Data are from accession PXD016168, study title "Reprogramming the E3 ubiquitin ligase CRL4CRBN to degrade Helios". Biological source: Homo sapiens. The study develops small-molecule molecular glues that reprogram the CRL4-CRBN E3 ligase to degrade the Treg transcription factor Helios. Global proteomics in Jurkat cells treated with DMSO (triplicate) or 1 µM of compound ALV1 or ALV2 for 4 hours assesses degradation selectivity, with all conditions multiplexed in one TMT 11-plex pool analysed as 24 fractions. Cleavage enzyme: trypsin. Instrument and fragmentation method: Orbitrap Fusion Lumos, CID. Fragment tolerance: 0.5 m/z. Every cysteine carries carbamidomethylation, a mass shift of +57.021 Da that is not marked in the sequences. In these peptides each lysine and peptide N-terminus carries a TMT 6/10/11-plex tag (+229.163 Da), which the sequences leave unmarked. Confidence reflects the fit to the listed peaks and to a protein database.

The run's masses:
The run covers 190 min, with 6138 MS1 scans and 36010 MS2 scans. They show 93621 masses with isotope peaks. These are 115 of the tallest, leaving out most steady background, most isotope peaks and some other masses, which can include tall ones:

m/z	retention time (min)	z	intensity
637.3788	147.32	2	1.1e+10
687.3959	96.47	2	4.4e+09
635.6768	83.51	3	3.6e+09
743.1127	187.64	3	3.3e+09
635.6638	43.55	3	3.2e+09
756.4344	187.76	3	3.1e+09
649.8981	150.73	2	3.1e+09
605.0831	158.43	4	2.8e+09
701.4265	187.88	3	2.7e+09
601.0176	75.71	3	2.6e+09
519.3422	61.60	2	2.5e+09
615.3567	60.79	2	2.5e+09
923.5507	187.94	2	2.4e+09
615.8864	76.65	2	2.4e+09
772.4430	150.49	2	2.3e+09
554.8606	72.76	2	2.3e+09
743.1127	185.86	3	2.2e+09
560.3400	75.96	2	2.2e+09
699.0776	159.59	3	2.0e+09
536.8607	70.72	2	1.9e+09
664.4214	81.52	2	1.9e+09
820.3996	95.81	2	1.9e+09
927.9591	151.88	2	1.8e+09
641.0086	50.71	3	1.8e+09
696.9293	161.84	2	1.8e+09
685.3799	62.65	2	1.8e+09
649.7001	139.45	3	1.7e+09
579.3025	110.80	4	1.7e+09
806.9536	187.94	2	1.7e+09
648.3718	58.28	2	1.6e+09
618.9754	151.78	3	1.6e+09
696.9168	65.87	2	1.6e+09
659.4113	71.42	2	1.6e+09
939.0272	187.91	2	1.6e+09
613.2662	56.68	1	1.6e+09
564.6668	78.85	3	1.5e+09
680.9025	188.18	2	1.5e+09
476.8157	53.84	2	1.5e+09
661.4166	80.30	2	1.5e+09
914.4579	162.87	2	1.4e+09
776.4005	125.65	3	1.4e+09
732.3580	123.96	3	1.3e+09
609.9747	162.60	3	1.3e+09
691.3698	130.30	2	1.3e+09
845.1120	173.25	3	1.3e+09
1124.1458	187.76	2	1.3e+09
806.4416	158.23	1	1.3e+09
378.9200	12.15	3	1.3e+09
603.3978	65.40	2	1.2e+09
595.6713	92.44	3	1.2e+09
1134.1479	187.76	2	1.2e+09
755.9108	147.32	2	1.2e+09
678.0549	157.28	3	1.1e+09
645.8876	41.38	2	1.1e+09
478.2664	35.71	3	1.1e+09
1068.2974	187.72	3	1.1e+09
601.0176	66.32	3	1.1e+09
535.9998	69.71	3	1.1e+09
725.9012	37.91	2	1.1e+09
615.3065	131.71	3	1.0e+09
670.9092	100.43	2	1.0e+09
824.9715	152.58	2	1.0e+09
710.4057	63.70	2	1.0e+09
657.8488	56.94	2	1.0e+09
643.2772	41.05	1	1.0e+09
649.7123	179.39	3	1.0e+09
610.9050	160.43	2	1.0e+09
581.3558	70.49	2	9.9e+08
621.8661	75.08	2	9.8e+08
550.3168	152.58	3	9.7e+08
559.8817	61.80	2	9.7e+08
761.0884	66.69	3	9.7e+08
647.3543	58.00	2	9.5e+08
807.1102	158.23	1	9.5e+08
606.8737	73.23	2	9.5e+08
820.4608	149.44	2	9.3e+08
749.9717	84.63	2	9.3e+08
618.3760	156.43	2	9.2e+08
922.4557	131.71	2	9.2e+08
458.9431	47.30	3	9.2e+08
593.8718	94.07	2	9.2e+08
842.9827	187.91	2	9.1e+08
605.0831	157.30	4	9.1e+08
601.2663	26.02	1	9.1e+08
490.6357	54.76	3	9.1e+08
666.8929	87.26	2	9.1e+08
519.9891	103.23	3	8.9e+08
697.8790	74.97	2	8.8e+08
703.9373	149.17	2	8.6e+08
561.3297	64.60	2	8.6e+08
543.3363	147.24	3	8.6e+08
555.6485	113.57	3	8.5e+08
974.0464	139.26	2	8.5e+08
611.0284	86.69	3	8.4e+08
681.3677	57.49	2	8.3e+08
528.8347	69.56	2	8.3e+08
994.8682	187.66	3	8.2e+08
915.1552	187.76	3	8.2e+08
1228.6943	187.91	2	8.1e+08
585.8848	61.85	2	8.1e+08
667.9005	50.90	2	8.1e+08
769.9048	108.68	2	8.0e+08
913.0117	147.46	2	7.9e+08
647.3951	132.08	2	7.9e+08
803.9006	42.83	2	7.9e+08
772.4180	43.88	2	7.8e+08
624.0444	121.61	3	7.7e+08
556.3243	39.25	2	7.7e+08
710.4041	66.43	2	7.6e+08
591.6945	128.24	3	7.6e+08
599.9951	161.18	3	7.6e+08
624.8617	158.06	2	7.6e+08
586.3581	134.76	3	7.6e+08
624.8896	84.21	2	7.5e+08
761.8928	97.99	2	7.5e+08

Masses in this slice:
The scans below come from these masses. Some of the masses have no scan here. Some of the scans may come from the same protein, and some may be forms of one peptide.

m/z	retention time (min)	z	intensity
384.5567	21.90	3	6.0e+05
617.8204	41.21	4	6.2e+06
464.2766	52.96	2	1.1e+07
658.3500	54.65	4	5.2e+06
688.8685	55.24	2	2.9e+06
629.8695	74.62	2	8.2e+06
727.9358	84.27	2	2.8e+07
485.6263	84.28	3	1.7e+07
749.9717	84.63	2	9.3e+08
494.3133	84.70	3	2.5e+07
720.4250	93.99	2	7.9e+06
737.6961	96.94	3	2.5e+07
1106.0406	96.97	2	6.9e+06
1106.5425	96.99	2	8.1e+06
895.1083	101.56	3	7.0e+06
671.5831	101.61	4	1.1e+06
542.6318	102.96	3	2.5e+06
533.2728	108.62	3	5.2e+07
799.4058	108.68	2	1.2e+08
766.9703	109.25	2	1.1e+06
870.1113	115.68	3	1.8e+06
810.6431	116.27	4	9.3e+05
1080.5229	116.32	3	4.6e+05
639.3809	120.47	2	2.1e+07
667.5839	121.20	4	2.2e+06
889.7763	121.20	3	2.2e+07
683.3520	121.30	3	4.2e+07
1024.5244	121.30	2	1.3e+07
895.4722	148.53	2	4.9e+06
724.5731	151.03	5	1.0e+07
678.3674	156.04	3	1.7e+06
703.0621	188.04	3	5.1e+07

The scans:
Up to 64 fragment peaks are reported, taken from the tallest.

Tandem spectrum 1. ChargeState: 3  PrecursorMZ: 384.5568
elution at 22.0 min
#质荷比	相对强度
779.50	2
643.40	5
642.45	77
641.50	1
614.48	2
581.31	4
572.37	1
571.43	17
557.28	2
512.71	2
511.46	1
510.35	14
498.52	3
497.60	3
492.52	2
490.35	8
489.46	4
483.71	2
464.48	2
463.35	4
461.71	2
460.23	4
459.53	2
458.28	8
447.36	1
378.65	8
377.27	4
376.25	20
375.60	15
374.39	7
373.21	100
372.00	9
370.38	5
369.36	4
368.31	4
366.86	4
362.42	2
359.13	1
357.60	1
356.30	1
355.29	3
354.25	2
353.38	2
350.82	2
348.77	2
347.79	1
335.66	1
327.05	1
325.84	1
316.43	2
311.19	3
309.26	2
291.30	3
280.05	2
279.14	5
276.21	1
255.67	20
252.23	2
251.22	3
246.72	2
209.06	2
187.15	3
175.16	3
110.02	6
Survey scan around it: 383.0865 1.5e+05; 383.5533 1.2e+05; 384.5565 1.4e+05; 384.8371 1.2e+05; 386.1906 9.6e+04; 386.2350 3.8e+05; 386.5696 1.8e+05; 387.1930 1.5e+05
Labelled peaks: [(175.16, "y1 +R"), (373.21, "y3 +PT"), (187.15, "y3(2+)"), (510.35, "y4 +H"), (255.67, "y4(2+)"), (581.31, "y5 +A"), (291.30, "y5(2+)"), (458.28, "b2 +PM"), (571.43, "b3 +L"), (642.45, "b4 +A"), (779.50, "b5 +H"), (489.46, "b7(2+) +PT"), (355.29, "y3-H2O"), (378.65, "p-H2O(3+)"), (110.02, "Imm-H"), (374.39, "y3 13C"), (511.46, "y4 13C"), (572.37, "b3 13C"), (643.40, "b4 13C")]
Interpretation: PMLAHPTR
Probability correct: 0.99
Source protein: DNA ligase 1 (LIG1, P18858)

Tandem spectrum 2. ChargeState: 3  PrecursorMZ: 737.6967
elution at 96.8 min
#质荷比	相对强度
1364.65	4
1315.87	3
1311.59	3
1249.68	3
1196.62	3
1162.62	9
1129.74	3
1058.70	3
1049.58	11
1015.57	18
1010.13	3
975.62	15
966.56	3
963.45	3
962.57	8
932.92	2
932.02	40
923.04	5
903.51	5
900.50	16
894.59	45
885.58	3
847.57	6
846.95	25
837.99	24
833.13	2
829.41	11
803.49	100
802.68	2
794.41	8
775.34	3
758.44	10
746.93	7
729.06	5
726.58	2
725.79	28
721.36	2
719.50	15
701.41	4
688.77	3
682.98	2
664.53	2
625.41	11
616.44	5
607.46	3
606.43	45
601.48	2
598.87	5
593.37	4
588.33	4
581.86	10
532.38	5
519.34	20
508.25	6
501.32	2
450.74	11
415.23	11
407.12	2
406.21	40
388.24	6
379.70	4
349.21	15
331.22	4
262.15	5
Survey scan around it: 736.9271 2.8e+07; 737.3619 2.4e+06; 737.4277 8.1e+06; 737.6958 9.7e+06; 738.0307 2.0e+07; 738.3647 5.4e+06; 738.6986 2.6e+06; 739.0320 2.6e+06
Labelled peaks: [(262.15, "y2 +SR"), (349.21, "y3 +S"), (406.21, "y4 +G"), (519.34, "y5 +L"), (606.43, "y6 +S"), (719.50, "y7 +L"), (847.57, "y8 +Q"), (962.57, "y9 +D"), (1049.58, "y10 +S"), (1196.62, "y11 +F"), (598.87, "y11(2+)"), (1311.59, "y12 +D"), (532.38, "b4"), (758.44, "b6 +PE"), (829.41, "b7 +A"), (900.50, "b8 +A"), (450.74, "b8(2+)"), (1015.57, "b9 +D"), (1162.62, "b10 +F"), (581.86, "b10(2+)"), (1249.68, "b11 +S"), (625.41, "b11(2+)"), (1364.65, "b12 +D"), (746.93, "b13(2+) +Q"), (803.49, "b14(2+) +L"), (846.95, "b15(2+) +S"), (903.51, "b16(2+) +L"), (932.02, "b17(2+) +G"), (975.62, "b18(2+) +S"), (388.24, "y4-H2O"), (501.32, "y5-H2O"), (588.33, "y6-H2O"), (701.41, "y7-H2O"), (616.44, "b11-H2O(2+)"), (794.41, "b14-H2O(2+)"), (837.99, "b15-H2O(2+)"), (894.59, "b16-H2O(2+)"), (923.04, "b17-H2O(2+)"), (966.56, "b18-H2O(2+)"), (1010.13, "b19-H2O(2+)"), (415.23, "b7(2+) or y8-H2O(2+)"), (407.12, "y4 13C"), (607.46, "y6 13C"), (963.45, "y9 13C")]
Interpretation: TSGGPEAADFSDQLSLGSSR
Probability correct: 0.99
Source protein: RNA polymerase II-associated protein 1 (RPAP1, Q9BWH6)

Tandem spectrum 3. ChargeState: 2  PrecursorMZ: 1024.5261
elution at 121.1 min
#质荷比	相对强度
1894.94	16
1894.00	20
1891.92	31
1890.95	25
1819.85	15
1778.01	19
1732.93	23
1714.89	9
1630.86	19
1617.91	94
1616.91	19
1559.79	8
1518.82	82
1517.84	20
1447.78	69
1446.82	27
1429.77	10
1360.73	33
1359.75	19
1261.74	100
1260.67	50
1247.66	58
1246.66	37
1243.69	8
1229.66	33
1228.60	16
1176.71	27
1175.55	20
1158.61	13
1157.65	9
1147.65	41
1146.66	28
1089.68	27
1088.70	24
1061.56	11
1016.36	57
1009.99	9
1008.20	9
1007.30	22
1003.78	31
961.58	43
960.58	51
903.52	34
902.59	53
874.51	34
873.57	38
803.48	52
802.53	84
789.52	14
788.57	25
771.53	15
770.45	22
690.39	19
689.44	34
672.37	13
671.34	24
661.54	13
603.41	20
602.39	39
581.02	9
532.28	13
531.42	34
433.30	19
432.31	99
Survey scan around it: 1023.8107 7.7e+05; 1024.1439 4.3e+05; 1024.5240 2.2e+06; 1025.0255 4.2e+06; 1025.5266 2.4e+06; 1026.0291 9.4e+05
Labelled peaks: [(802.53, "y7"), (873.57, "y8 +A"), (960.58, "y9 +S"), (1146.66, "y10 +W"), (1260.67, "y11 +N"), (1359.75, "y12 +V"), (1446.82, "y13 +S"), (1517.84, "y14 +A"), (1616.91, "y15 +V"), (432.31, "b2 +SD"), (531.42, "b3 +V"), (602.39, "b4 +A"), (689.44, "b5 +S"), (788.57, "b6 +V"), (902.59, "b7 +N"), (1088.70, "b8 +W"), (1175.55, "b9 +S"), (1246.66, "b10 +A"), (1243.69, "y11-NH3"), (1429.77, "y13-NH3"), (1714.89, "y16-NH3"), (671.34, "b5-H2O"), (770.45, "b6-H2O"), (1157.65, "b9-H2O"), (1158.61, "b9-NH3"), (1228.60, "b10-H2O"), (1229.66, "b10-NH3"), (661.54, "a5"), (433.30, "b2 13C"), (532.28, "b3 13C"), (603.41, "b4 13C"), (672.37, "b5-H2O 13C"), (690.39, "b5 13C"), (789.52, "b6 13C"), (803.48, "y7 13C"), (903.52, "b7 13C")]
Interpretation: SDVASVNWSAPSQAFPR
Probability correct: 0.99
Source protein: Tubulin-specific chaperone D (TBCD, Q9BTW9)

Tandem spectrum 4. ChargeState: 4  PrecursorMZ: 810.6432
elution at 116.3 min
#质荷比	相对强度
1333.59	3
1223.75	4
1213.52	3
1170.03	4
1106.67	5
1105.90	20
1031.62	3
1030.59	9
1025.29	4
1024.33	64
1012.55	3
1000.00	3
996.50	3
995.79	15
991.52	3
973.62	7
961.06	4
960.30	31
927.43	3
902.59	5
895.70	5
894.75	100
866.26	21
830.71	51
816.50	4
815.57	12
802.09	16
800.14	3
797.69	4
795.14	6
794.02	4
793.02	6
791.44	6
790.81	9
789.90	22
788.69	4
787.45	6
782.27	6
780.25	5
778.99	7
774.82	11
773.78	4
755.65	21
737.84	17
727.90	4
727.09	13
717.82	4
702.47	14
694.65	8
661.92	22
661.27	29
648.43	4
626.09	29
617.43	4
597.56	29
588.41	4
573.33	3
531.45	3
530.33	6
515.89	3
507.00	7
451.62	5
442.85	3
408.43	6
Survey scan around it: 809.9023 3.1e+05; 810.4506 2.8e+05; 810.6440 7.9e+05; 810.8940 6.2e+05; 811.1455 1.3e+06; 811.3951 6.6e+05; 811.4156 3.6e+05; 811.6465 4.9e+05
Labelled peaks: [(802.09, "y14(2+)"), (830.71, "y15(2+) +G"), (866.26, "y16(2+) +A"), (894.75, "y17(2+) +G"), (960.30, "y18(2+) +M"), (995.79, "y19(2+) +A"), (1024.33, "y20(2+) +G"), (1105.90, "y21(2+) +Y"), (573.33, "b3 +QSQ"), (702.47, "b4 +E"), (815.57, "b5 +L"), (902.59, "b6 +S"), (1030.59, "b7 +Q"), (597.56, "b8(2+) +Y"), (626.09, "b9(2+) +G"), (727.09, "b11(2+) +AM"), (755.65, "b12(2+) +G"), (1012.55, "b7-H2O"), (737.84, "y13(2+) or y21(3+)"), (816.50, "b5 13C"), (1031.62, "b7 13C")]
Interpretation: QSQELSQYGAMGAGQSFNSQFLQHGGPR
Probability correct: 0.99
Source protein: Zinc finger MIZ domain-containing protein 2 (ZMIZ2, Q8NF64)

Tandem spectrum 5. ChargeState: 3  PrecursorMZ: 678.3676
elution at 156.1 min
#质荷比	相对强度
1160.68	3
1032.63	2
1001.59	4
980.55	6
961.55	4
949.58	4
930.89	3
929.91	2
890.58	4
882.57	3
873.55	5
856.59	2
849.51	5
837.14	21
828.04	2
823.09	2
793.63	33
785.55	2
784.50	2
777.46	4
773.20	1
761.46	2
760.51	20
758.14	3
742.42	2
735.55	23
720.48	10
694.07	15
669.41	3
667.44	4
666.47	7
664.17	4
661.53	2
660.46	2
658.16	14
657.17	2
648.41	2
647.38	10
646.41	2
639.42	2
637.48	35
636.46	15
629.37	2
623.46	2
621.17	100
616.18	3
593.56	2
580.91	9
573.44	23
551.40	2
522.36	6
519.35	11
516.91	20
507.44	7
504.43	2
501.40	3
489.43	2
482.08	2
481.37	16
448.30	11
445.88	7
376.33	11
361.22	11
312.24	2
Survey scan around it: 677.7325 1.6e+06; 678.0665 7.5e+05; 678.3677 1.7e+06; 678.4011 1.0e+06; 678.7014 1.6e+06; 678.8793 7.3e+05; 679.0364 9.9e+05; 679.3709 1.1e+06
Labelled peaks: [(361.22, "y3 +GER"), (448.30, "y4 +S"), (519.35, "y5 +A"), (647.38, "y6 +Q"), (760.51, "y7 +I"), (873.55, "y8 +I"), (1001.59, "y9 +Q"), (777.46, "b5"), (890.58, "b6 +L"), (961.55, "b7 +A"), (481.37, "b7(2+)"), (1032.63, "b8 +A"), (516.91, "b8(2+)"), (1160.68, "b9 +Q"), (580.91, "b9(2+)"), (637.48, "b10(2+) +I"), (758.14, "b12(2+) +IQ"), (793.63, "b13(2+) +A"), (837.14, "b14(2+) +S"), (761.46, "y7 13C")]
Interpretation: YGTPELAAQIIQASGER
Probability correct: 0.90
Source protein: Ligand of Numb protein X 2 (LNX2, Q8N448)

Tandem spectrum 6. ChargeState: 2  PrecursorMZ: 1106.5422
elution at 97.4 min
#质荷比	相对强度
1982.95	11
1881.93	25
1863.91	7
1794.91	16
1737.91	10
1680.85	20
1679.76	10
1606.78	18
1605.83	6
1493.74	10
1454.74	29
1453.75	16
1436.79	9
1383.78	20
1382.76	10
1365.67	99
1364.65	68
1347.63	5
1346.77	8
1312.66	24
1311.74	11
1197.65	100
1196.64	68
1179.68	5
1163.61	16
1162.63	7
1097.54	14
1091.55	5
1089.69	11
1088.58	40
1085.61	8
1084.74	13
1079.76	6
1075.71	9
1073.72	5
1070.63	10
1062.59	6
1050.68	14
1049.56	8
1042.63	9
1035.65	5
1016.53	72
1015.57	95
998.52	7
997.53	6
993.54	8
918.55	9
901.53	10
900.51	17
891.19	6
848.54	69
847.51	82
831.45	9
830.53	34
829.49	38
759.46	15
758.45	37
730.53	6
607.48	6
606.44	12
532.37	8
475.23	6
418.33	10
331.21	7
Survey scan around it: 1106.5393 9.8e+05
Against scan 2, this peptide measures about 1.00 Da heavier. Shared peaks include that scan's b4, b6, b7, b8, b9, b10, b12 and y6.
Labelled peaks: [(606.44, "y6"), (848.54, "y8 +Q(+0.98)L"), (1050.68, "y10 +SD"), (1197.65, "y11 +F"), (1312.66, "y12 +D"), (1383.78, "y13 +A"), (1454.74, "y14 +A"), (1680.85, "y16 +PE"), (1737.91, "y17 +G"), (1794.91, "y18 +G"), (1881.93, "y19 +S"), (418.33, "b2 +TS"), (475.23, "b3 +G"), (532.37, "b4 +G"), (758.45, "b6 +PE"), (829.49, "b7 +A"), (900.51, "b8 +A"), (1015.57, "b9 +D"), (1162.63, "b10 +F"), (1364.65, "b12 +SD"), (1493.74, "b13 +Q(+0.98)"), (1606.78, "b14 +L"), (1179.68, "y11-H2O"), (1436.79, "y14-H2O"), (997.53, "b9-H2O"), (998.52, "b9-NH3"), (1346.77, "b12-H2O"), (730.53, "a6"), (1097.54, "p-H2O(2+)"), (607.48, "y6 13C"), (759.46, "b6 13C"), (901.53, "b8 13C"), (1016.53, "b9 13C"), (1347.63, "b12-H2O 13C")]
Interpretation: TSGGPEAADFSDQ(+0.98)LSLGSSR
Probability correct: 0.70
Alternatives: TSGGPEAADFSDQLSLGSSR isolated at M+1 0.20
Either deamidation, or the instrument picked a heavier isotope.
Source protein: RNA polymerase II-associated protein 1 (RPAP1, Q9BWH6)

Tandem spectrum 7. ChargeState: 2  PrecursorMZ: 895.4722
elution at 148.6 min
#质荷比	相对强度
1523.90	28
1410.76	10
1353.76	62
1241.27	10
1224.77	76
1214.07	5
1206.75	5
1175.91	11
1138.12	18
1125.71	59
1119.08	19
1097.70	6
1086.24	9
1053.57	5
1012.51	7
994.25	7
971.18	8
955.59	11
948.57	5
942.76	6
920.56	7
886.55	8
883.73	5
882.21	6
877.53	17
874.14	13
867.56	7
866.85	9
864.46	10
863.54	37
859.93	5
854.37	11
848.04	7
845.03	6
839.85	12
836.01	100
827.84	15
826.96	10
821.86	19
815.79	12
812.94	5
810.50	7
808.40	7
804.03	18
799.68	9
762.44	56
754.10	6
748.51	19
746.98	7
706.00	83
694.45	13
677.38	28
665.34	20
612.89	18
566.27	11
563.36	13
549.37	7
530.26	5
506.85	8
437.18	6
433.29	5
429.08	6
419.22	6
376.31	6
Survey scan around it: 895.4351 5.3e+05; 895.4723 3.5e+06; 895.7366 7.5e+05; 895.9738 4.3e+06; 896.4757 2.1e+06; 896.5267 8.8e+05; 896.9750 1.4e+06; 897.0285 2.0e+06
Labelled peaks: none
Interpretation: unknown

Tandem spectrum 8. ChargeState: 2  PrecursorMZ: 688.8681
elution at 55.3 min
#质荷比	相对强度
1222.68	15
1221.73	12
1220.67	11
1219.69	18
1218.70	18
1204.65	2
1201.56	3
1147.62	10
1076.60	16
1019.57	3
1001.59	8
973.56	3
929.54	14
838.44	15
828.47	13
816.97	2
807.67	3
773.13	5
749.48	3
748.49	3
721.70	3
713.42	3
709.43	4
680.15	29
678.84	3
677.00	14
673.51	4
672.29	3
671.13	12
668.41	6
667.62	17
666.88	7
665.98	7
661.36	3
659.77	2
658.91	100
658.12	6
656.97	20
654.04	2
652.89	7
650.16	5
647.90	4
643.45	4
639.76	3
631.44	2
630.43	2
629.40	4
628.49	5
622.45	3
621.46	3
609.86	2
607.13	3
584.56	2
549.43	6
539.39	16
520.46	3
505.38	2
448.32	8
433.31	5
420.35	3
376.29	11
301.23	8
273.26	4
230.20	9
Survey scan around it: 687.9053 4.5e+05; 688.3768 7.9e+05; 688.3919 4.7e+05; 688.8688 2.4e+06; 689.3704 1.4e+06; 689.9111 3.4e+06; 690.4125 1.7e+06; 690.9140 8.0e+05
Labelled peaks: [(376.29, "y1 +K"), (539.39, "y2 +Y"), (668.41, "y3 +E"), (828.47, "y4 +C"), (929.54, "y5 +T"), (1076.60, "y6 +F"), (301.23, "b1 +A"), (448.32, "b2 +F"), (549.43, "b3 +T"), (709.43, "b4 +C"), (838.44, "b5 +E"), (1001.59, "b6 +Y"), (273.26, "a1"), (420.35, "a2"), (973.56, "a6"), (680.15, "p-H2O(2+)")]
Interpretation: AFTCEYK
Probability correct: 0.99
Source protein: DNA ligase 1 (LIG1, P18858)

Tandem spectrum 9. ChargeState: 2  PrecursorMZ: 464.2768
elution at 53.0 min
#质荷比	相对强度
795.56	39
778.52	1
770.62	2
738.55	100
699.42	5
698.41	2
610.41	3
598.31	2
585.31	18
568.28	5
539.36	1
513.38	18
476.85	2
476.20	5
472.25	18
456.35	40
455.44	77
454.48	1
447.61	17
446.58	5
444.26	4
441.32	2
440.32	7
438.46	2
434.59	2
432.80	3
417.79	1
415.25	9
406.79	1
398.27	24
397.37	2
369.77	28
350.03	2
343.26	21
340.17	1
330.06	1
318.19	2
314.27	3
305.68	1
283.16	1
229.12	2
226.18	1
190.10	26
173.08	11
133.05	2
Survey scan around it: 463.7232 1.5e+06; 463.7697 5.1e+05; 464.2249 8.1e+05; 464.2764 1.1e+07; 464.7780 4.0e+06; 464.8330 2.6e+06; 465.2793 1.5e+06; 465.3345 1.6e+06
Labelled peaks: [(133.05, "y1 +N"), (190.10, "y2 +G"), (318.19, "y3 +Q"), (415.25, "y4 +P"), (472.25, "y5 +G"), (585.31, "y6 +L"), (343.26, "b1 +I"), (513.38, "b3 +LG"), (610.41, "b4 +P"), (738.55, "b5 +Q"), (795.56, "b6 +G"), (173.08, "y2-NH3"), (398.27, "y4-NH3"), (568.28, "y6-NH3"), (455.44, "p-H2O(2+)")]
Interpretation: ILGPQGN
Probability correct: 0.99
Source protein: KH domain-containing, RNA-binding, signal transduction-associated protein 1 (KHDRBS1, Q07666)

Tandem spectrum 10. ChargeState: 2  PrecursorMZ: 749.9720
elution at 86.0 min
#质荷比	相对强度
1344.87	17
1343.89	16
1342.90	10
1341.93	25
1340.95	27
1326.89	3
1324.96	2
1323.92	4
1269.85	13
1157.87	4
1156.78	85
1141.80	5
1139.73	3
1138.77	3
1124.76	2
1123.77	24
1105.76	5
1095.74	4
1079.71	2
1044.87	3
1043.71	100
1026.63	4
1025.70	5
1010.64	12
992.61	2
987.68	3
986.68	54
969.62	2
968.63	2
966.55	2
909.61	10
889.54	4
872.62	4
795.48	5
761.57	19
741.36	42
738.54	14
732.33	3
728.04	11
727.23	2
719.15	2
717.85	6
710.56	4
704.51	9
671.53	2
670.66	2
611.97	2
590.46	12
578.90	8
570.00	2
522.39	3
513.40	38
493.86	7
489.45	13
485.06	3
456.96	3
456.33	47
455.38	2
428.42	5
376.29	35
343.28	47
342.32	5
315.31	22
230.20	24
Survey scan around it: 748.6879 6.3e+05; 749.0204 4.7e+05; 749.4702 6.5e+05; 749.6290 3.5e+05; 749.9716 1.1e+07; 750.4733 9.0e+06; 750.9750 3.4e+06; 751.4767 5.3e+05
Relative to scan 9, the neutral mass is about 571.39 Da heavier. Recurring here: scan 9's b1, b3, b5 and b6. Moved by the same mass: scan 9's y1 to 704.51 (y4 here), y2 to 761.57 (y5 here), y3 to 889.54 (y6 here), y4 to 986.68 (y7 here), y5 to 1043.71 (y8 here).
Labelled peaks: [(376.29, "y1 +K"), (489.45, "y2 +I"), (590.46, "y3 +T"), (704.51, "y4 +N"), (761.57, "y5 +G"), (889.54, "y6 +Q"), (986.68, "y7 +P"), (493.86, "y7(2+)"), (1043.71, "y8 +G"), (522.39, "y8(2+)"), (1156.78, "y9 +L"), (578.90, "y9(2+)"), (343.28, "b1 +I"), (456.33, "b2 +L"), (513.40, "b3 +G"), (738.54, "b5 +PQ"), (795.48, "b6 +G"), (909.61, "b7 +N"), (1010.64, "b8 +T"), (1123.77, "b9 +I"), (872.62, "y6-NH3"), (968.63, "y7-H2O"), (1025.70, "y8-H2O"), (1138.77, "y9-H2O"), (992.61, "b8-H2O"), (1105.76, "b9-H2O"), (315.31, "a1"), (428.42, "a2"), (710.56, "a5"), (1095.74, "a9"), (741.36, "p-H2O(2+)"), (987.68, "y7 13C"), (1044.87, "y8 13C"), (1124.76, "b9 13C"), (1157.87, "y9 13C")]
Interpretation: ILGPQGNTIK
Probability correct: 0.99
Source protein: KH domain-containing, RNA-binding, signal transduction-associated protein 1 (KHDRBS1, Q07666)

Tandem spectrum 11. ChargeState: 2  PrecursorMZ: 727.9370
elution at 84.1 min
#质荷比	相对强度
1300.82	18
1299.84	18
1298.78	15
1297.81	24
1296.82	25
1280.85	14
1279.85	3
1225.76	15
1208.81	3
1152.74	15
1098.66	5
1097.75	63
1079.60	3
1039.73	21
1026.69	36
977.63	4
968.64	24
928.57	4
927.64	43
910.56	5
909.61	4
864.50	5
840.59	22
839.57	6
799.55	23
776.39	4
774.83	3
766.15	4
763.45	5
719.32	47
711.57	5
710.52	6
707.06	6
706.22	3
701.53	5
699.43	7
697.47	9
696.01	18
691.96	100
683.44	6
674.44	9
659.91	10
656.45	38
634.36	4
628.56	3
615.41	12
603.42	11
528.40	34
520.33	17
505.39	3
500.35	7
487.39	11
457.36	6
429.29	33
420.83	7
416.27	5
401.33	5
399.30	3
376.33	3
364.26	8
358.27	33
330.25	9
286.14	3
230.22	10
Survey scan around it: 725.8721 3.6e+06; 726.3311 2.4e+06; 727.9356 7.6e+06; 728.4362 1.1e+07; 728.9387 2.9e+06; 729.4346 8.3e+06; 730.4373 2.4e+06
Labelled peaks: [(416.27, "y3 +LQR"), (487.39, "y4 +A"), (615.41, "y5 +Q"), (799.55, "y7 +AL"), (927.64, "y8 +Q"), (1026.69, "y9 +V"), (1097.75, "y10 +A"), (358.27, "b1 +Q"), (429.29, "b2 +A"), (528.40, "b3 +V"), (656.45, "b4 +Q"), (840.59, "b6 +AL"), (968.64, "b7 +Q"), (1039.73, "b8 +A"), (1152.74, "b9 +L"), (1280.85, "b10 +Q"), (286.14, "y2-NH3"), (399.30, "y3-NH3"), (909.61, "y8-H2O"), (910.56, "y8-NH3"), (330.25, "a1"), (401.33, "a2"), (500.35, "a3"), (628.56, "a4"), (699.43, "a5"), (719.32, "p-H2O(2+)"), (928.57, "y8 13C"), (1098.66, "y10 13C")]
Interpretation: QAVQALQALQR
Probability correct: 0.99
Source protein: Polyhomeotic-like protein 1 (PHC1, P78364)

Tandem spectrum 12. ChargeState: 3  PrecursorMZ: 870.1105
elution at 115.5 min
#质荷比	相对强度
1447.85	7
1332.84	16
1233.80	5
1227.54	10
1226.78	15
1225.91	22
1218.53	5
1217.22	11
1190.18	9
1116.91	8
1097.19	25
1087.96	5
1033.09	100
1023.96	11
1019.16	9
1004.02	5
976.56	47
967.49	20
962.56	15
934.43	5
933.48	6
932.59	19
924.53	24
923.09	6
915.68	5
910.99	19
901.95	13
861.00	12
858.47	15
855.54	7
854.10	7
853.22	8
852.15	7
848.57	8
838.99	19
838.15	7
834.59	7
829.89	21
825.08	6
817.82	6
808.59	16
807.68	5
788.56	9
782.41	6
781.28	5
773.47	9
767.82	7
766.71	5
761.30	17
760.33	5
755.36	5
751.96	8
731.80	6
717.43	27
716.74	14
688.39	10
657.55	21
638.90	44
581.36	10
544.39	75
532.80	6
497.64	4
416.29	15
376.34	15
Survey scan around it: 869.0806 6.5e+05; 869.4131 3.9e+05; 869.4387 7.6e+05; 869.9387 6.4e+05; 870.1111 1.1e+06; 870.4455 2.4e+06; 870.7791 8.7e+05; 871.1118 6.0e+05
Labelled peaks: [(376.34, "y1 +K"), (544.39, "y3 +PA"), (657.55, "y4 +L"), (788.56, "y5 +M"), (932.59, "y7 +GS"), (1233.80, "y10 +STL"), (1332.84, "y11 +V"), (1447.85, "y12 +D"), (924.53, "y15(2+) +ERD"), (1097.19, "y18(2+) +SEE"), (416.29, "b2 +AD"), (761.30, "b5 +SEE"), (581.36, "b8(2+) +ERD"), (638.90, "b9(2+) +D"), (688.39, "b10(2+) +V"), (838.99, "b13(2+) +STL"), (910.99, "b15(2+) +GS"), (976.56, "b16(2+) +M"), (1033.09, "b17(2+) +L"), (829.89, "b13-H2O(2+)"), (901.95, "b15-H2O(2+)"), (967.49, "b16-H2O(2+)"), (1023.96, "b17-H2O(2+)"), (858.47, "b14-H2O(2+) or y6-NH3"), (933.48, "y7 13C")]
Interpretation: ADSEEERDDVSTLGSMLPAK
Probability correct: 0.99
Source protein: Polyhomeotic-like protein 1 (PHC1, P78364)

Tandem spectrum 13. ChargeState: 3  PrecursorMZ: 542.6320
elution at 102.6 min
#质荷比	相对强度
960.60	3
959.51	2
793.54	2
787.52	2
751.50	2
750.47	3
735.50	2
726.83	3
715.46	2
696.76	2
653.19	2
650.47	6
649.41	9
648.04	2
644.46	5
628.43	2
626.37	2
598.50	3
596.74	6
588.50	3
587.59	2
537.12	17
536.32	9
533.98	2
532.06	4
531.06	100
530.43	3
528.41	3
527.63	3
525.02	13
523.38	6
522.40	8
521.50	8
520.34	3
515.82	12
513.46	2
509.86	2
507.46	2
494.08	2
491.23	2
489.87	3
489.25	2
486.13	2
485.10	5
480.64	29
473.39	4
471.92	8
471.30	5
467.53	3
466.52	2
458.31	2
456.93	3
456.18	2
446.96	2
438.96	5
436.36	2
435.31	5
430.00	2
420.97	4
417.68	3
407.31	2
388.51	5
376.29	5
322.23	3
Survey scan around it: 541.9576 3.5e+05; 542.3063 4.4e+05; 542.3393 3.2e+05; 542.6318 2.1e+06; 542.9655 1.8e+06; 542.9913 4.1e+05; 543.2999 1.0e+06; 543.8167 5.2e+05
Labelled peaks: [(322.23, "y2 +M(+15.99)R"), (435.31, "y3 +I"), (536.32, "y4 +T"), (649.41, "y5 +L"), (750.47, "y6 +T"), (436.36, "y3 13C")]
Interpretation: VALDM(+15.99)TTLTIM(+15.99)R
Probability correct: 0.90
Source protein: 26S proteasome regulatory subunit 10B (PSMC6, P62333)

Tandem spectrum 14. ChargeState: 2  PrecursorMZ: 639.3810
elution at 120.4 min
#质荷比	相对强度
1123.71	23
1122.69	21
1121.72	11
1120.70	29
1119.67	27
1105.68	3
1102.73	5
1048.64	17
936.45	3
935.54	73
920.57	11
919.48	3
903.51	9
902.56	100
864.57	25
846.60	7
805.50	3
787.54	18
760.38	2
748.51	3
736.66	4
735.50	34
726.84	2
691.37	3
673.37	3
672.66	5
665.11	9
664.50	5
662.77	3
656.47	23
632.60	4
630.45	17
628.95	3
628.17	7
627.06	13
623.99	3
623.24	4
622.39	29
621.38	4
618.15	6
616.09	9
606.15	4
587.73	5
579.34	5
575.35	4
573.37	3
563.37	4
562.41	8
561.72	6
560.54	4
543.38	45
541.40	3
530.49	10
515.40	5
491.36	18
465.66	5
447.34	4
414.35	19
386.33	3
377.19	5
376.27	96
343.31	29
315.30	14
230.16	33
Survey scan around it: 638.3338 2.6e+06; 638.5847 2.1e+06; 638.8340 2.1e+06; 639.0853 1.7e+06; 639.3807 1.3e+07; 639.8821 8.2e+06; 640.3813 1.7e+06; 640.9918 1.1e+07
Labelled peaks: [(376.27, "y1 +K"), (491.36, "y2 +D"), (622.39, "y3 +M"), (735.50, "y4 +L"), (864.57, "y5 +E"), (935.54, "y6 +A"), (343.31, "b1 +I"), (414.35, "b2 +A"), (543.38, "b3 +E"), (656.47, "b4 +L"), (787.54, "b5 +M"), (902.56, "b6 +D"), (846.60, "y5-H2O"), (315.30, "a1"), (386.33, "a2"), (515.40, "a3"), (630.45, "p-H2O(2+)"), (377.19, "y1 13C"), (623.24, "y3 13C"), (736.66, "y4 13C"), (903.51, "b6 13C"), (936.45, "y6 13C")]
Interpretation: IAELMDK
Probability correct: 0.99
Source protein: Dihydropyrimidine dehydrogenase [NADP(+)] (DPYD, Q12882)

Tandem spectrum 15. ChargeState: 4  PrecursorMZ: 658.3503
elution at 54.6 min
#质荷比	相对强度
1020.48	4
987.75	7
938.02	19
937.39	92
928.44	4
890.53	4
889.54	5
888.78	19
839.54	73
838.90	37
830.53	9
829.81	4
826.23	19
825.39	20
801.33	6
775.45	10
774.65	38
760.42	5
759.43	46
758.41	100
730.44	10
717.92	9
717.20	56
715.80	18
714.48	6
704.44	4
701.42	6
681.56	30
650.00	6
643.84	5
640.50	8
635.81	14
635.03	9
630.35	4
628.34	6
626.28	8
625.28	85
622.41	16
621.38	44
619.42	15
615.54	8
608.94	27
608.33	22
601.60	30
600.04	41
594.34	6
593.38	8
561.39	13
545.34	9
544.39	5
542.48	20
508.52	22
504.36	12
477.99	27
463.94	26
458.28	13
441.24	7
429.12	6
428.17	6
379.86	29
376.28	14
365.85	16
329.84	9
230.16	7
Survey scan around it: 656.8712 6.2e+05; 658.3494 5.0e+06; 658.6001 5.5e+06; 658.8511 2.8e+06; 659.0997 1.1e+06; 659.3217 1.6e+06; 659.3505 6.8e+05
Labelled peaks: [(376.28, "y1 +K"), (504.36, "y2 +Q"), (561.39, "y3 +G"), (329.84, "y4(2+) +P"), (508.52, "y5(2+) +K"), (601.60, "y6(2+) +W"), (681.56, "y7(2+) +C"), (717.20, "y8(2+) +A"), (774.65, "y9(2+) +D"), (838.90, "y10(2+) +E"), (888.78, "y11(2+) +V"), (937.39, "y12(2+) +P"), (625.28, "y12(3+)"), (458.28, "b2 +NN"), (621.38, "b3 +Y"), (758.41, "b4 +H"), (379.86, "b4(2+)"), (428.17, "b5(2+) +P"), (477.99, "b6(2+) +V"), (542.48, "b7(2+) +E"), (600.04, "b8(2+) +D"), (715.80, "b10(2+) +AC"), (544.39, "y3-NH3"), (441.24, "b2-NH3"), (593.38, "a3"), (730.44, "a4"), (622.41, "b3 13C"), (759.43, "b4 13C")]
Interpretation: NNYHPVEDACWKPGQK
Probability correct: 0.99
Source protein: DNA ligase 1 (LIG1, P18858)

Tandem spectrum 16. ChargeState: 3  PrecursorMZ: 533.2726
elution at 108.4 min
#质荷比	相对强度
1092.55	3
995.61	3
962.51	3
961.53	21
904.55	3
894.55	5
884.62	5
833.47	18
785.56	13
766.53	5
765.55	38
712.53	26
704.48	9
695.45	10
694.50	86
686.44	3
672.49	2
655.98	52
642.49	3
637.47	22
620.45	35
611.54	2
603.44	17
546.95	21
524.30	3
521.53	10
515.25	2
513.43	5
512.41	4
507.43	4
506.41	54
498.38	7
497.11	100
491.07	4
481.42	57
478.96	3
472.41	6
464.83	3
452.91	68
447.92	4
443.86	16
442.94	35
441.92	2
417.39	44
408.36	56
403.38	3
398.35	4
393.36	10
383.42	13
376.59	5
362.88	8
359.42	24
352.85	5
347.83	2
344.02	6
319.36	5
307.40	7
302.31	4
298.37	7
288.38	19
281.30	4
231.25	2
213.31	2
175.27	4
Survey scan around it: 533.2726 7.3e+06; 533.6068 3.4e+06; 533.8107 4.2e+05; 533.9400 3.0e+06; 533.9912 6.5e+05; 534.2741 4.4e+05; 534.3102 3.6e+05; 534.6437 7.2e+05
Labelled peaks: [(175.27, "y1 +R"), (288.38, "y2 +I"), (359.42, "y3 +A"), (506.41, "y4 +F"), (637.47, "y5 +M"), (319.36, "y5(2+)"), (694.50, "y6 +G"), (765.55, "y7 +A"), (383.42, "y7(2+)"), (894.55, "y8 +E"), (447.92, "y8(2+)"), (995.61, "y9 +T"), (498.38, "y9(2+)"), (603.44, "b3 +NVC"), (704.48, "b4 +T"), (833.47, "b5 +E"), (417.39, "b5(2+)"), (904.55, "b6 +A"), (452.91, "b6(2+)"), (961.53, "b7 +G"), (481.42, "b7(2+)"), (1092.55, "b8 +M"), (546.95, "b8(2+)"), (620.45, "b9(2+) +F"), (655.98, "b10(2+) +A"), (712.53, "b11(2+) +I"), (686.44, "b4-H2O"), (472.41, "b7-H2O(2+)"), (611.54, "b9-H2O(2+)"), (507.43, "y4 13C"), (695.45, "y6 13C"), (766.53, "y7 13C"), (962.51, "b7 13C")]
Interpretation: NVCTEAGMFAIR
Probability correct: 0.99
Source protein: 26S proteasome regulatory subunit 10B (PSMC6, P62333)

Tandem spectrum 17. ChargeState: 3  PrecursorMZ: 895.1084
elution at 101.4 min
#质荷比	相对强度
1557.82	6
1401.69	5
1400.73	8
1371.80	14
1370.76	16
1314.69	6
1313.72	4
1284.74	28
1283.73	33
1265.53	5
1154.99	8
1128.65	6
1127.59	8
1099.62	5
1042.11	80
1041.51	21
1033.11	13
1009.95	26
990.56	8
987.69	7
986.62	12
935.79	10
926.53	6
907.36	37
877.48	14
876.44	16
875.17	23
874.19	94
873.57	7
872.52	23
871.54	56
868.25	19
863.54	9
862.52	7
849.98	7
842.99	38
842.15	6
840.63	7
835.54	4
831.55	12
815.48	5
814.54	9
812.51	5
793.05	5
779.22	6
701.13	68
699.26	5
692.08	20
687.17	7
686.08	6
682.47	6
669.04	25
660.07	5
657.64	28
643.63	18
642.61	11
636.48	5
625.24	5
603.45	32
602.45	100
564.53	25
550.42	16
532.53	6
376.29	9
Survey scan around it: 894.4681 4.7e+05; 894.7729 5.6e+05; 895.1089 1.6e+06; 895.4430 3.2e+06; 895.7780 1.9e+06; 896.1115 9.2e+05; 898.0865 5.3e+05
Labelled peaks: [(376.29, "y1 +K"), (602.45, "y3 +PE"), (814.54, "y5 +PD"), (871.54, "y6 +G"), (986.62, "y7 +D"), (1099.62, "y8 +L"), (550.42, "y8(2+)"), (1283.73, "y10 +PS"), (642.61, "y10(2+)"), (1370.76, "y11 +S"), (686.08, "y11(2+)"), (779.22, "y12(2+) +W"), (876.44, "b6"), (990.56, "b8 +GG"), (1127.59, "b9 +H"), (564.53, "b9(2+)"), (1313.72, "b10 +W"), (657.64, "b10(2+)"), (1400.73, "b11 +S"), (701.13, "b11(2+)"), (793.05, "b13(2+) +PS"), (907.36, "b15(2+) +LD"), (935.79, "b16(2+) +G"), (1041.51, "b18(2+) +PD"), (1154.99, "b20(2+) +PE"), (692.08, "b11-H2O(2+)"), (840.63, "b14-H2O(2+)"), (926.53, "b16-H2O(2+)"), (603.45, "y3 13C"), (815.48, "y5 13C"), (872.52, "y6 13C"), (1128.65, "b9 13C"), (1284.74, "y10 13C"), (1371.80, "y11 13C"), (1401.69, "b11 13C")]
Interpretation: DEAM(+15.99)AIGGHWSPSLDGPDPEK
Probability correct: 0.99
Source protein: Cell division cycle and apoptosis regulator protein 1 (CCAR1, Q8IX12)

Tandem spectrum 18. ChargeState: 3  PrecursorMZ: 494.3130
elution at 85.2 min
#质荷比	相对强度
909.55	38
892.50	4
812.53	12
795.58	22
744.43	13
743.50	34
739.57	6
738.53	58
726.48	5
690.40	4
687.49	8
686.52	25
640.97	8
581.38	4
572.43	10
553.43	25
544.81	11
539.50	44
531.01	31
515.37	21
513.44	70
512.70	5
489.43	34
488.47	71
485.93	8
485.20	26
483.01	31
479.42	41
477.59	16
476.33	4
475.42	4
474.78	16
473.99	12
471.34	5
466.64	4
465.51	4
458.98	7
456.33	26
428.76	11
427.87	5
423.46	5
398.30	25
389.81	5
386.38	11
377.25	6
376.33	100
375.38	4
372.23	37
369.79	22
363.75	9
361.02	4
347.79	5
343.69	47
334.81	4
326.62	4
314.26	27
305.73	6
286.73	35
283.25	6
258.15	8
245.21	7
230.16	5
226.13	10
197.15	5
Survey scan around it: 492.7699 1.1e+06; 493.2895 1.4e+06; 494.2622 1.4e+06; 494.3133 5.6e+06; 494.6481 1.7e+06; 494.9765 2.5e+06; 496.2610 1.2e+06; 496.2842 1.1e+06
Compared with scan 10, the neutral mass is about 18.01 Da lighter. Recurring here: scan 10's b2, b5, b6, b7, y1 and y2. Shifted by that mass, divided by the ion's charge: that scan's y3 to 572.43, y4 to 686.52, y5 to 743.50, y7(2+) to 485.20.
Labelled peaks: [(376.33, "y1 +K"), (489.43, "y2 +I"), (245.21, "y2(2+)"), (572.43, "y3 +T(-18.01)"), (286.73, "y3(2+)"), (686.52, "y4 +N"), (343.69, "y4(2+)"), (743.50, "y5 +G"), (372.23, "y5(2+)"), (485.20, "y7(2+) +PQ"), (456.33, "b2 +IL"), (738.53, "b5 +GPQ"), (369.79, "b5(2+)"), (795.58, "b6 +G"), (398.30, "b6(2+)"), (909.55, "b7 +N"), (553.43, "b9(2+) +T(-18.01)I"), (726.48, "y5-NH3"), (513.44, "b3 or y8(2+)"), (488.47, "p-H2O(3+)"), (377.25, "y1 13C"), (687.49, "y4 13C"), (739.57, "b5 13C"), (744.43, "y5 13C")]
Interpretation: ILGPQGNT(-18.01)IK
Probability correct: 0.90
Source protein: KH domain-containing, RNA-binding, signal transduction-associated protein 1 (KHDRBS1, Q07666)

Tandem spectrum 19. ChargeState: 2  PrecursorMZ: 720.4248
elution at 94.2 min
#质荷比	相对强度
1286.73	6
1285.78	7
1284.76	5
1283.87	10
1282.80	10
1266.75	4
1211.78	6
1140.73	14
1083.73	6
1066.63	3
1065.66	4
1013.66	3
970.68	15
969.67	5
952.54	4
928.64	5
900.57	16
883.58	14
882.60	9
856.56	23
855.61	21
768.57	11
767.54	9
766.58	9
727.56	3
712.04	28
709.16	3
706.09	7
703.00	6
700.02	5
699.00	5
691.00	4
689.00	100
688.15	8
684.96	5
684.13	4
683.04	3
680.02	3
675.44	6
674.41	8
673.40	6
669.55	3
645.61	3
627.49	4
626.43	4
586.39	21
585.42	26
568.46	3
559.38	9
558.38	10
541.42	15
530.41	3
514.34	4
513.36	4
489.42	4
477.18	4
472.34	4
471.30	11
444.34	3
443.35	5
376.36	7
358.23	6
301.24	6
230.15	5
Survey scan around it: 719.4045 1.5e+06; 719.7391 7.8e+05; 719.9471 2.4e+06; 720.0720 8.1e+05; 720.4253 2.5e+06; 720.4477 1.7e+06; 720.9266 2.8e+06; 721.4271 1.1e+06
Labelled peaks: [(585.42, "y5"), (882.60, "y8 +PAE"), (969.67, "y9 +S"), (301.24, "b1 +A"), (471.30, "b3 +GL"), (558.38, "b4 +S"), (855.61, "b7 +PAE"), (568.46, "y5-NH3"), (767.54, "y7-H2O"), (443.35, "a3"), (530.41, "a4"), (627.49, "a5"), (472.34, "b3 13C")]
Interpretation: AGLSPAEPLLSR
Probability correct: 0.99
Source protein: Mediator of RNA polymerase II transcription subunit 26 (MED26, O95402)

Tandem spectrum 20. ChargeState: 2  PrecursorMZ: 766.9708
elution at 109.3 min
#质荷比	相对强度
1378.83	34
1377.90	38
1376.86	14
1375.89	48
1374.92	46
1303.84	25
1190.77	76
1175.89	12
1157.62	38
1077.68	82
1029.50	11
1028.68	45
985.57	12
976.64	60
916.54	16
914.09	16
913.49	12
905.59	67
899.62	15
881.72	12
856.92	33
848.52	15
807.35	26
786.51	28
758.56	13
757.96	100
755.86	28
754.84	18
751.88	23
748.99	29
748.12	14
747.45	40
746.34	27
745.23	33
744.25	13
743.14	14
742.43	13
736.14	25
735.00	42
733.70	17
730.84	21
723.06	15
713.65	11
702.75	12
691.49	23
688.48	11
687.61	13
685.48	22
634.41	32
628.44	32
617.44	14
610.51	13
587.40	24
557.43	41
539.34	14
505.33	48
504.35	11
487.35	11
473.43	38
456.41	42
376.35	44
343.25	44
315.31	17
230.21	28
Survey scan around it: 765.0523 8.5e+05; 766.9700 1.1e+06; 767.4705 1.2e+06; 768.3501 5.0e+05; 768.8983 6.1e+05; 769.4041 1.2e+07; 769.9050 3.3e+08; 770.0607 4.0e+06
Labelled peaks: [(376.35, "y1 +K"), (505.33, "y2 +E"), (634.41, "y3 +E"), (747.45, "y4 +I"), (848.52, "y5 +T"), (905.59, "y6 +G"), (976.64, "y7 +A"), (1077.68, "y8 +T"), (1190.77, "y9 +L"), (343.25, "b1 +L"), (456.41, "b2 +L"), (557.43, "b3 +T"), (628.44, "b4 +A"), (685.48, "b5 +G"), (786.51, "b6 +T"), (899.62, "b7 +I"), (1028.68, "b8 +E"), (1157.62, "b9 +E"), (487.35, "y2-H2O"), (617.44, "y3-NH3"), (610.51, "b4-H2O"), (315.31, "a1"), (539.34, "b3-H2O or y8(2+)"), (757.96, "p-H2O(2+)"), (1029.50, "b8 13C")]
Interpretation: LLTAGTIEEK
Probability correct: 0.99
Source protein: DNA excision repair protein ERCC-6 (ERCC6, Q03468)

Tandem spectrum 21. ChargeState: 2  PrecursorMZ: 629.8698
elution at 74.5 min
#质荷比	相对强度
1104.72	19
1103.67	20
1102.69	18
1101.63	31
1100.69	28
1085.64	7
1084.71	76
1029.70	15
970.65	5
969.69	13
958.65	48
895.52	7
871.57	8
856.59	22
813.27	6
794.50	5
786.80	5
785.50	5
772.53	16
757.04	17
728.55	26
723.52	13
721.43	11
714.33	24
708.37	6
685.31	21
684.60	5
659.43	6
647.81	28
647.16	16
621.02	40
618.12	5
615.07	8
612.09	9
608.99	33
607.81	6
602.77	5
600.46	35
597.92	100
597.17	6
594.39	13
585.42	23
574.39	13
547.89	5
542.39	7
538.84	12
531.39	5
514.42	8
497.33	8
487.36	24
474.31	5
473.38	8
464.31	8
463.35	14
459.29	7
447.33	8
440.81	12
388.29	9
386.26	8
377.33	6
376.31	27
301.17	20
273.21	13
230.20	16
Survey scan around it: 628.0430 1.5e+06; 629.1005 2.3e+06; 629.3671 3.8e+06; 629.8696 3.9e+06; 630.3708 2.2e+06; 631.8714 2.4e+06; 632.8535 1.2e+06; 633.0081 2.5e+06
Labelled peaks: [(531.39, "y4"), (659.43, "y5 +Q"), (772.53, "y6 +L"), (871.57, "y7 +V"), (958.65, "y8 +S"), (301.17, "b1 +A"), (388.29, "b2 +S"), (487.36, "b3 +V"), (600.46, "b4 +L"), (728.55, "b5 +Q"), (856.59, "b6 +Q"), (969.69, "b7 +L"), (1084.71, "b8 +D"), (386.26, "y3-NH3"), (459.29, "a3"), (273.21, "y2-NH3 or a1"), (621.02, "p-H2O(2+)"), (970.65, "b7 13C"), (1085.64, "b8 13C")]
Interpretation: ASVLQQLDR
Probability correct: 0.99
Source protein: Mediator of RNA polymerase II transcription subunit 26 (MED26, O95402)

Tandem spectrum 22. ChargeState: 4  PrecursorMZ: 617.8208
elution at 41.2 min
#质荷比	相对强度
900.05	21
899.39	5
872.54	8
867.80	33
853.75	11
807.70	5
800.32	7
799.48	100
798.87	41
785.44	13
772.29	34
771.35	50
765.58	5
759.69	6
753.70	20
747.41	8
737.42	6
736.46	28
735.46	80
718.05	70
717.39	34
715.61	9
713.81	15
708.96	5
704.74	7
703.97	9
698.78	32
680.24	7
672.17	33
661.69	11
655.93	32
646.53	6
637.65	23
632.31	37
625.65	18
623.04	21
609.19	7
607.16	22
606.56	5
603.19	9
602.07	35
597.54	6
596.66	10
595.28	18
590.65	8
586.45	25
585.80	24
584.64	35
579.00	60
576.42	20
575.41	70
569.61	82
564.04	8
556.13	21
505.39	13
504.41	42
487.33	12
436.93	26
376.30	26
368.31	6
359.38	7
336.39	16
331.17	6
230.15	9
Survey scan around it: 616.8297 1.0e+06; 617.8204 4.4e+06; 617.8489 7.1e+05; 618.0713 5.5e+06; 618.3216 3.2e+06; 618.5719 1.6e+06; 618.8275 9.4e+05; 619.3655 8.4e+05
Labelled peaks: [(376.30, "y1 +K"), (504.41, "y2 +Q"), (575.41, "y3 +A"), (735.46, "y4 +C"), (368.31, "y4(2+)"), (872.54, "y5 +H"), (436.93, "y5(2+)"), (680.24, "y8(2+) +YCY"), (715.61, "y9(2+) +A"), (807.70, "y11(2+) +AL"), (899.39, "y13(2+) +PS"), (331.17, "b1 +T"), (336.39, "b4(2+) +PSR"), (556.13, "b9(2+)"), (637.65, "b10(2+) +Y"), (798.87, "b12(2+) +CY"), (867.80, "b13(2+) +H"), (579.00, "b13(3+)"), (632.31, "b14(3+) +C"), (655.93, "b15(3+) +A"), (487.33, "a3 or y2-NH3"), (717.39, "b11(2+) or y4-H2O"), (505.39, "y2 13C"), (576.42, "y3 13C"), (736.46, "y4 13C")]
Interpretation: TPSRPSALAYCYHCAQK
Probability correct: 0.99
Source protein: Zinc finger CCHC domain-containing protein 7 (ZCCHC7, Q8N3Z6)

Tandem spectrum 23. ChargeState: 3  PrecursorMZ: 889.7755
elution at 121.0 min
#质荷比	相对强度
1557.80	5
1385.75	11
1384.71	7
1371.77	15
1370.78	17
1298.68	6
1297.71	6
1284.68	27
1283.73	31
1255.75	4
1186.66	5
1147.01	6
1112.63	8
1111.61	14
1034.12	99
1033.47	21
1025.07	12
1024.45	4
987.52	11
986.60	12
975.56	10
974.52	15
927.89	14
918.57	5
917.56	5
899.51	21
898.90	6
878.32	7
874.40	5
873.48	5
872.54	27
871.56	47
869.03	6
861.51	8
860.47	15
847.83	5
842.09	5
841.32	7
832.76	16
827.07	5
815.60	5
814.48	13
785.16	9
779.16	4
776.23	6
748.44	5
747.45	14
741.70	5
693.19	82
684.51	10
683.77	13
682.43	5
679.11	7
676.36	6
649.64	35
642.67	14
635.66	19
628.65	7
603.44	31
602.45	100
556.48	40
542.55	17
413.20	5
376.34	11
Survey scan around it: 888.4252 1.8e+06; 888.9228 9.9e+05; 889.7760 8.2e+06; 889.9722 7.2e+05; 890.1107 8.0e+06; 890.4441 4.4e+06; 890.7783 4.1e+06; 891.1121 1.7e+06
Against scan 17, the neutral mass is about 16.00 Da lighter. Recurring here: that scan's y3, y5, y6, y7, y10, y10(2+), y11 and y12(2+). Moved by the same mass, divided by the ion's charge: that scan's b6 to 860.47, b8 to 974.52, b9 to 1111.61, b9(2+) to 556.48, b10 to 1297.71.
Labelled peaks: [(376.34, "y1 +K"), (602.45, "y3 +PE"), (814.48, "y5 +PD"), (871.56, "y6 +G"), (986.60, "y7 +D"), (1186.66, "y9 +SL"), (1283.73, "y10 +P"), (642.67, "y10(2+)"), (1370.78, "y11 +S"), (779.16, "y12(2+) +W"), (676.36, "b4"), (747.45, "b5 +A"), (860.47, "b6 +I"), (917.56, "b7 +G"), (974.52, "b8 +G"), (1111.61, "b9 +H"), (556.48, "b9(2+)"), (1297.71, "b10 +W"), (649.64, "b10(2+)"), (1384.71, "b11 +S"), (693.19, "b11(2+)"), (741.70, "b12(2+) +P"), (785.16, "b13(2+) +S"), (898.90, "b15(2+) +LD"), (927.89, "b16(2+) +G"), (1033.47, "b18(2+) +PD"), (832.76, "b14-H2O(2+)"), (603.44, "y3 13C"), (748.44, "b5 13C"), (815.60, "y5 13C"), (861.51, "b6 13C"), (872.54, "y6 13C"), (975.56, "b8 13C"), (1112.63, "b9 13C"), (1284.68, "y10 13C"), (1371.77, "y11 13C")]
Interpretation: DEAMAIGGHWSPSLDGPDPEK
Probability correct: 0.99
Source protein: Cell division cycle and apoptosis regulator protein 1 (CCAR1, Q8IX12)

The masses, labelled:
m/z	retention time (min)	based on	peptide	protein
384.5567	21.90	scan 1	PMLAHPTR	LIG1
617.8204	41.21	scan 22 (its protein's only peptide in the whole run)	TPSRPSALAYCYHCAQK	ZCCHC7 (rests on one peptide)
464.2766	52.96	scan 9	ILGPQGN	KHDRBS1
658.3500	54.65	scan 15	NNYHPVEDACWKPGQK	LIG1
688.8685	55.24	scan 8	AFTCEYK	LIG1
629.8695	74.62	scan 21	ASVLQQLDR	MED26
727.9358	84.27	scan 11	QAVQALQALQR	PHC1
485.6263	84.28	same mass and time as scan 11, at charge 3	QAVQALQALQR	PHC1
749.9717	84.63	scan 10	ILGPQGNTIK	KHDRBS1
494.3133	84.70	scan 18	ILGPQGNT(-18.01)IK	KHDRBS1
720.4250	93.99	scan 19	AGLSPAEPLLSR	MED26
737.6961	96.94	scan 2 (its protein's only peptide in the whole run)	TSGGPEAADFSDQLSLGSSR	RPAP1 (rests on one peptide)
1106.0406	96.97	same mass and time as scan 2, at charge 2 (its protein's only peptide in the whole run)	TSGGPEAADFSDQLSLGSSR	RPAP1 (rests on one peptide)
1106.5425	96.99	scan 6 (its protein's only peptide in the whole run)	TSGGPEAADFSDQ(+0.98)LSLGSSR (uncertain)	RPAP1 (rests on one peptide)
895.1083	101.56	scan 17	DEAM(+15.99)AIGGHWSPSLDGPDPEK	CCAR1
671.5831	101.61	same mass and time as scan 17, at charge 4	DEAM(+15.99)AIGGHWSPSLDGPDPEK	CCAR1
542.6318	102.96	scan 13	VALDM(+15.99)TTLTIM(+15.99)R	PSMC6
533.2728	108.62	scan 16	NVCTEAGMFAIR	PSMC6
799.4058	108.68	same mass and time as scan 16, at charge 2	NVCTEAGMFAIR	PSMC6
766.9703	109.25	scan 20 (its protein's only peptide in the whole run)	LLTAGTIEEK	ERCC6 (rests on one peptide)
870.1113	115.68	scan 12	ADSEEERDDVSTLGSMLPAK	PHC1
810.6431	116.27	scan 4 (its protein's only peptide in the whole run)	QSQELSQYGAMGAGQSFNSQFLQHGGPR	ZMIZ2 (rests on one peptide)
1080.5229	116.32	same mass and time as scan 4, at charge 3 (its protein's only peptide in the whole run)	QSQELSQYGAMGAGQSFNSQFLQHGGPR	ZMIZ2 (rests on one peptide)
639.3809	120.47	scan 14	IAELMDK	DPYD
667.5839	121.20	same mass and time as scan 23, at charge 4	DEAMAIGGHWSPSLDGPDPEK	CCAR1
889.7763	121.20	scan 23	DEAMAIGGHWSPSLDGPDPEK	CCAR1
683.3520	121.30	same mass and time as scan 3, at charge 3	SDVASVNWSAPSQAFPR	TBCD
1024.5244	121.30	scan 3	SDVASVNWSAPSQAFPR	TBCD
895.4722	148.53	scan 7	no label	-
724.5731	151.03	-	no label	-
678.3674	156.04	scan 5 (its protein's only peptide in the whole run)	YGTPELAAQIIQASGER	LNX2 (rests on one peptide)
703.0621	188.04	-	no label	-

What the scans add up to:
- Scans 1, 8 and 15: 3 peptides of DNA ligase 1 (LIG1, P18858). These scans cover residues 271-286, 542-549 and 562-568 of its 919 residues.
- Scans 9, 10 and 18: 2 peptides of KH domain-containing, RNA-binding, signal transduction-associated protein 1 (KHDRBS1, Q07666). These scans cover residues 176-185 of its 443 residues.
- Scans 11 and 12: 2 peptides of Polyhomeotic-like protein 1 (PHC1, P78364). These scans cover residues 35-45 and 643-662 of its 1004 residues.
- Scans 13 and 16: 2 peptides of 26S proteasome regulatory subunit 10B (PSMC6, P62333). These scans cover residues 98-109 and 345-356 of its 389 residues.
- Scans 19 and 21: 2 peptides of Mediator of RNA polymerase II transcription subunit 26 (MED26, O95402). These scans cover residues 247-255 and 358-369 of its 600 residues.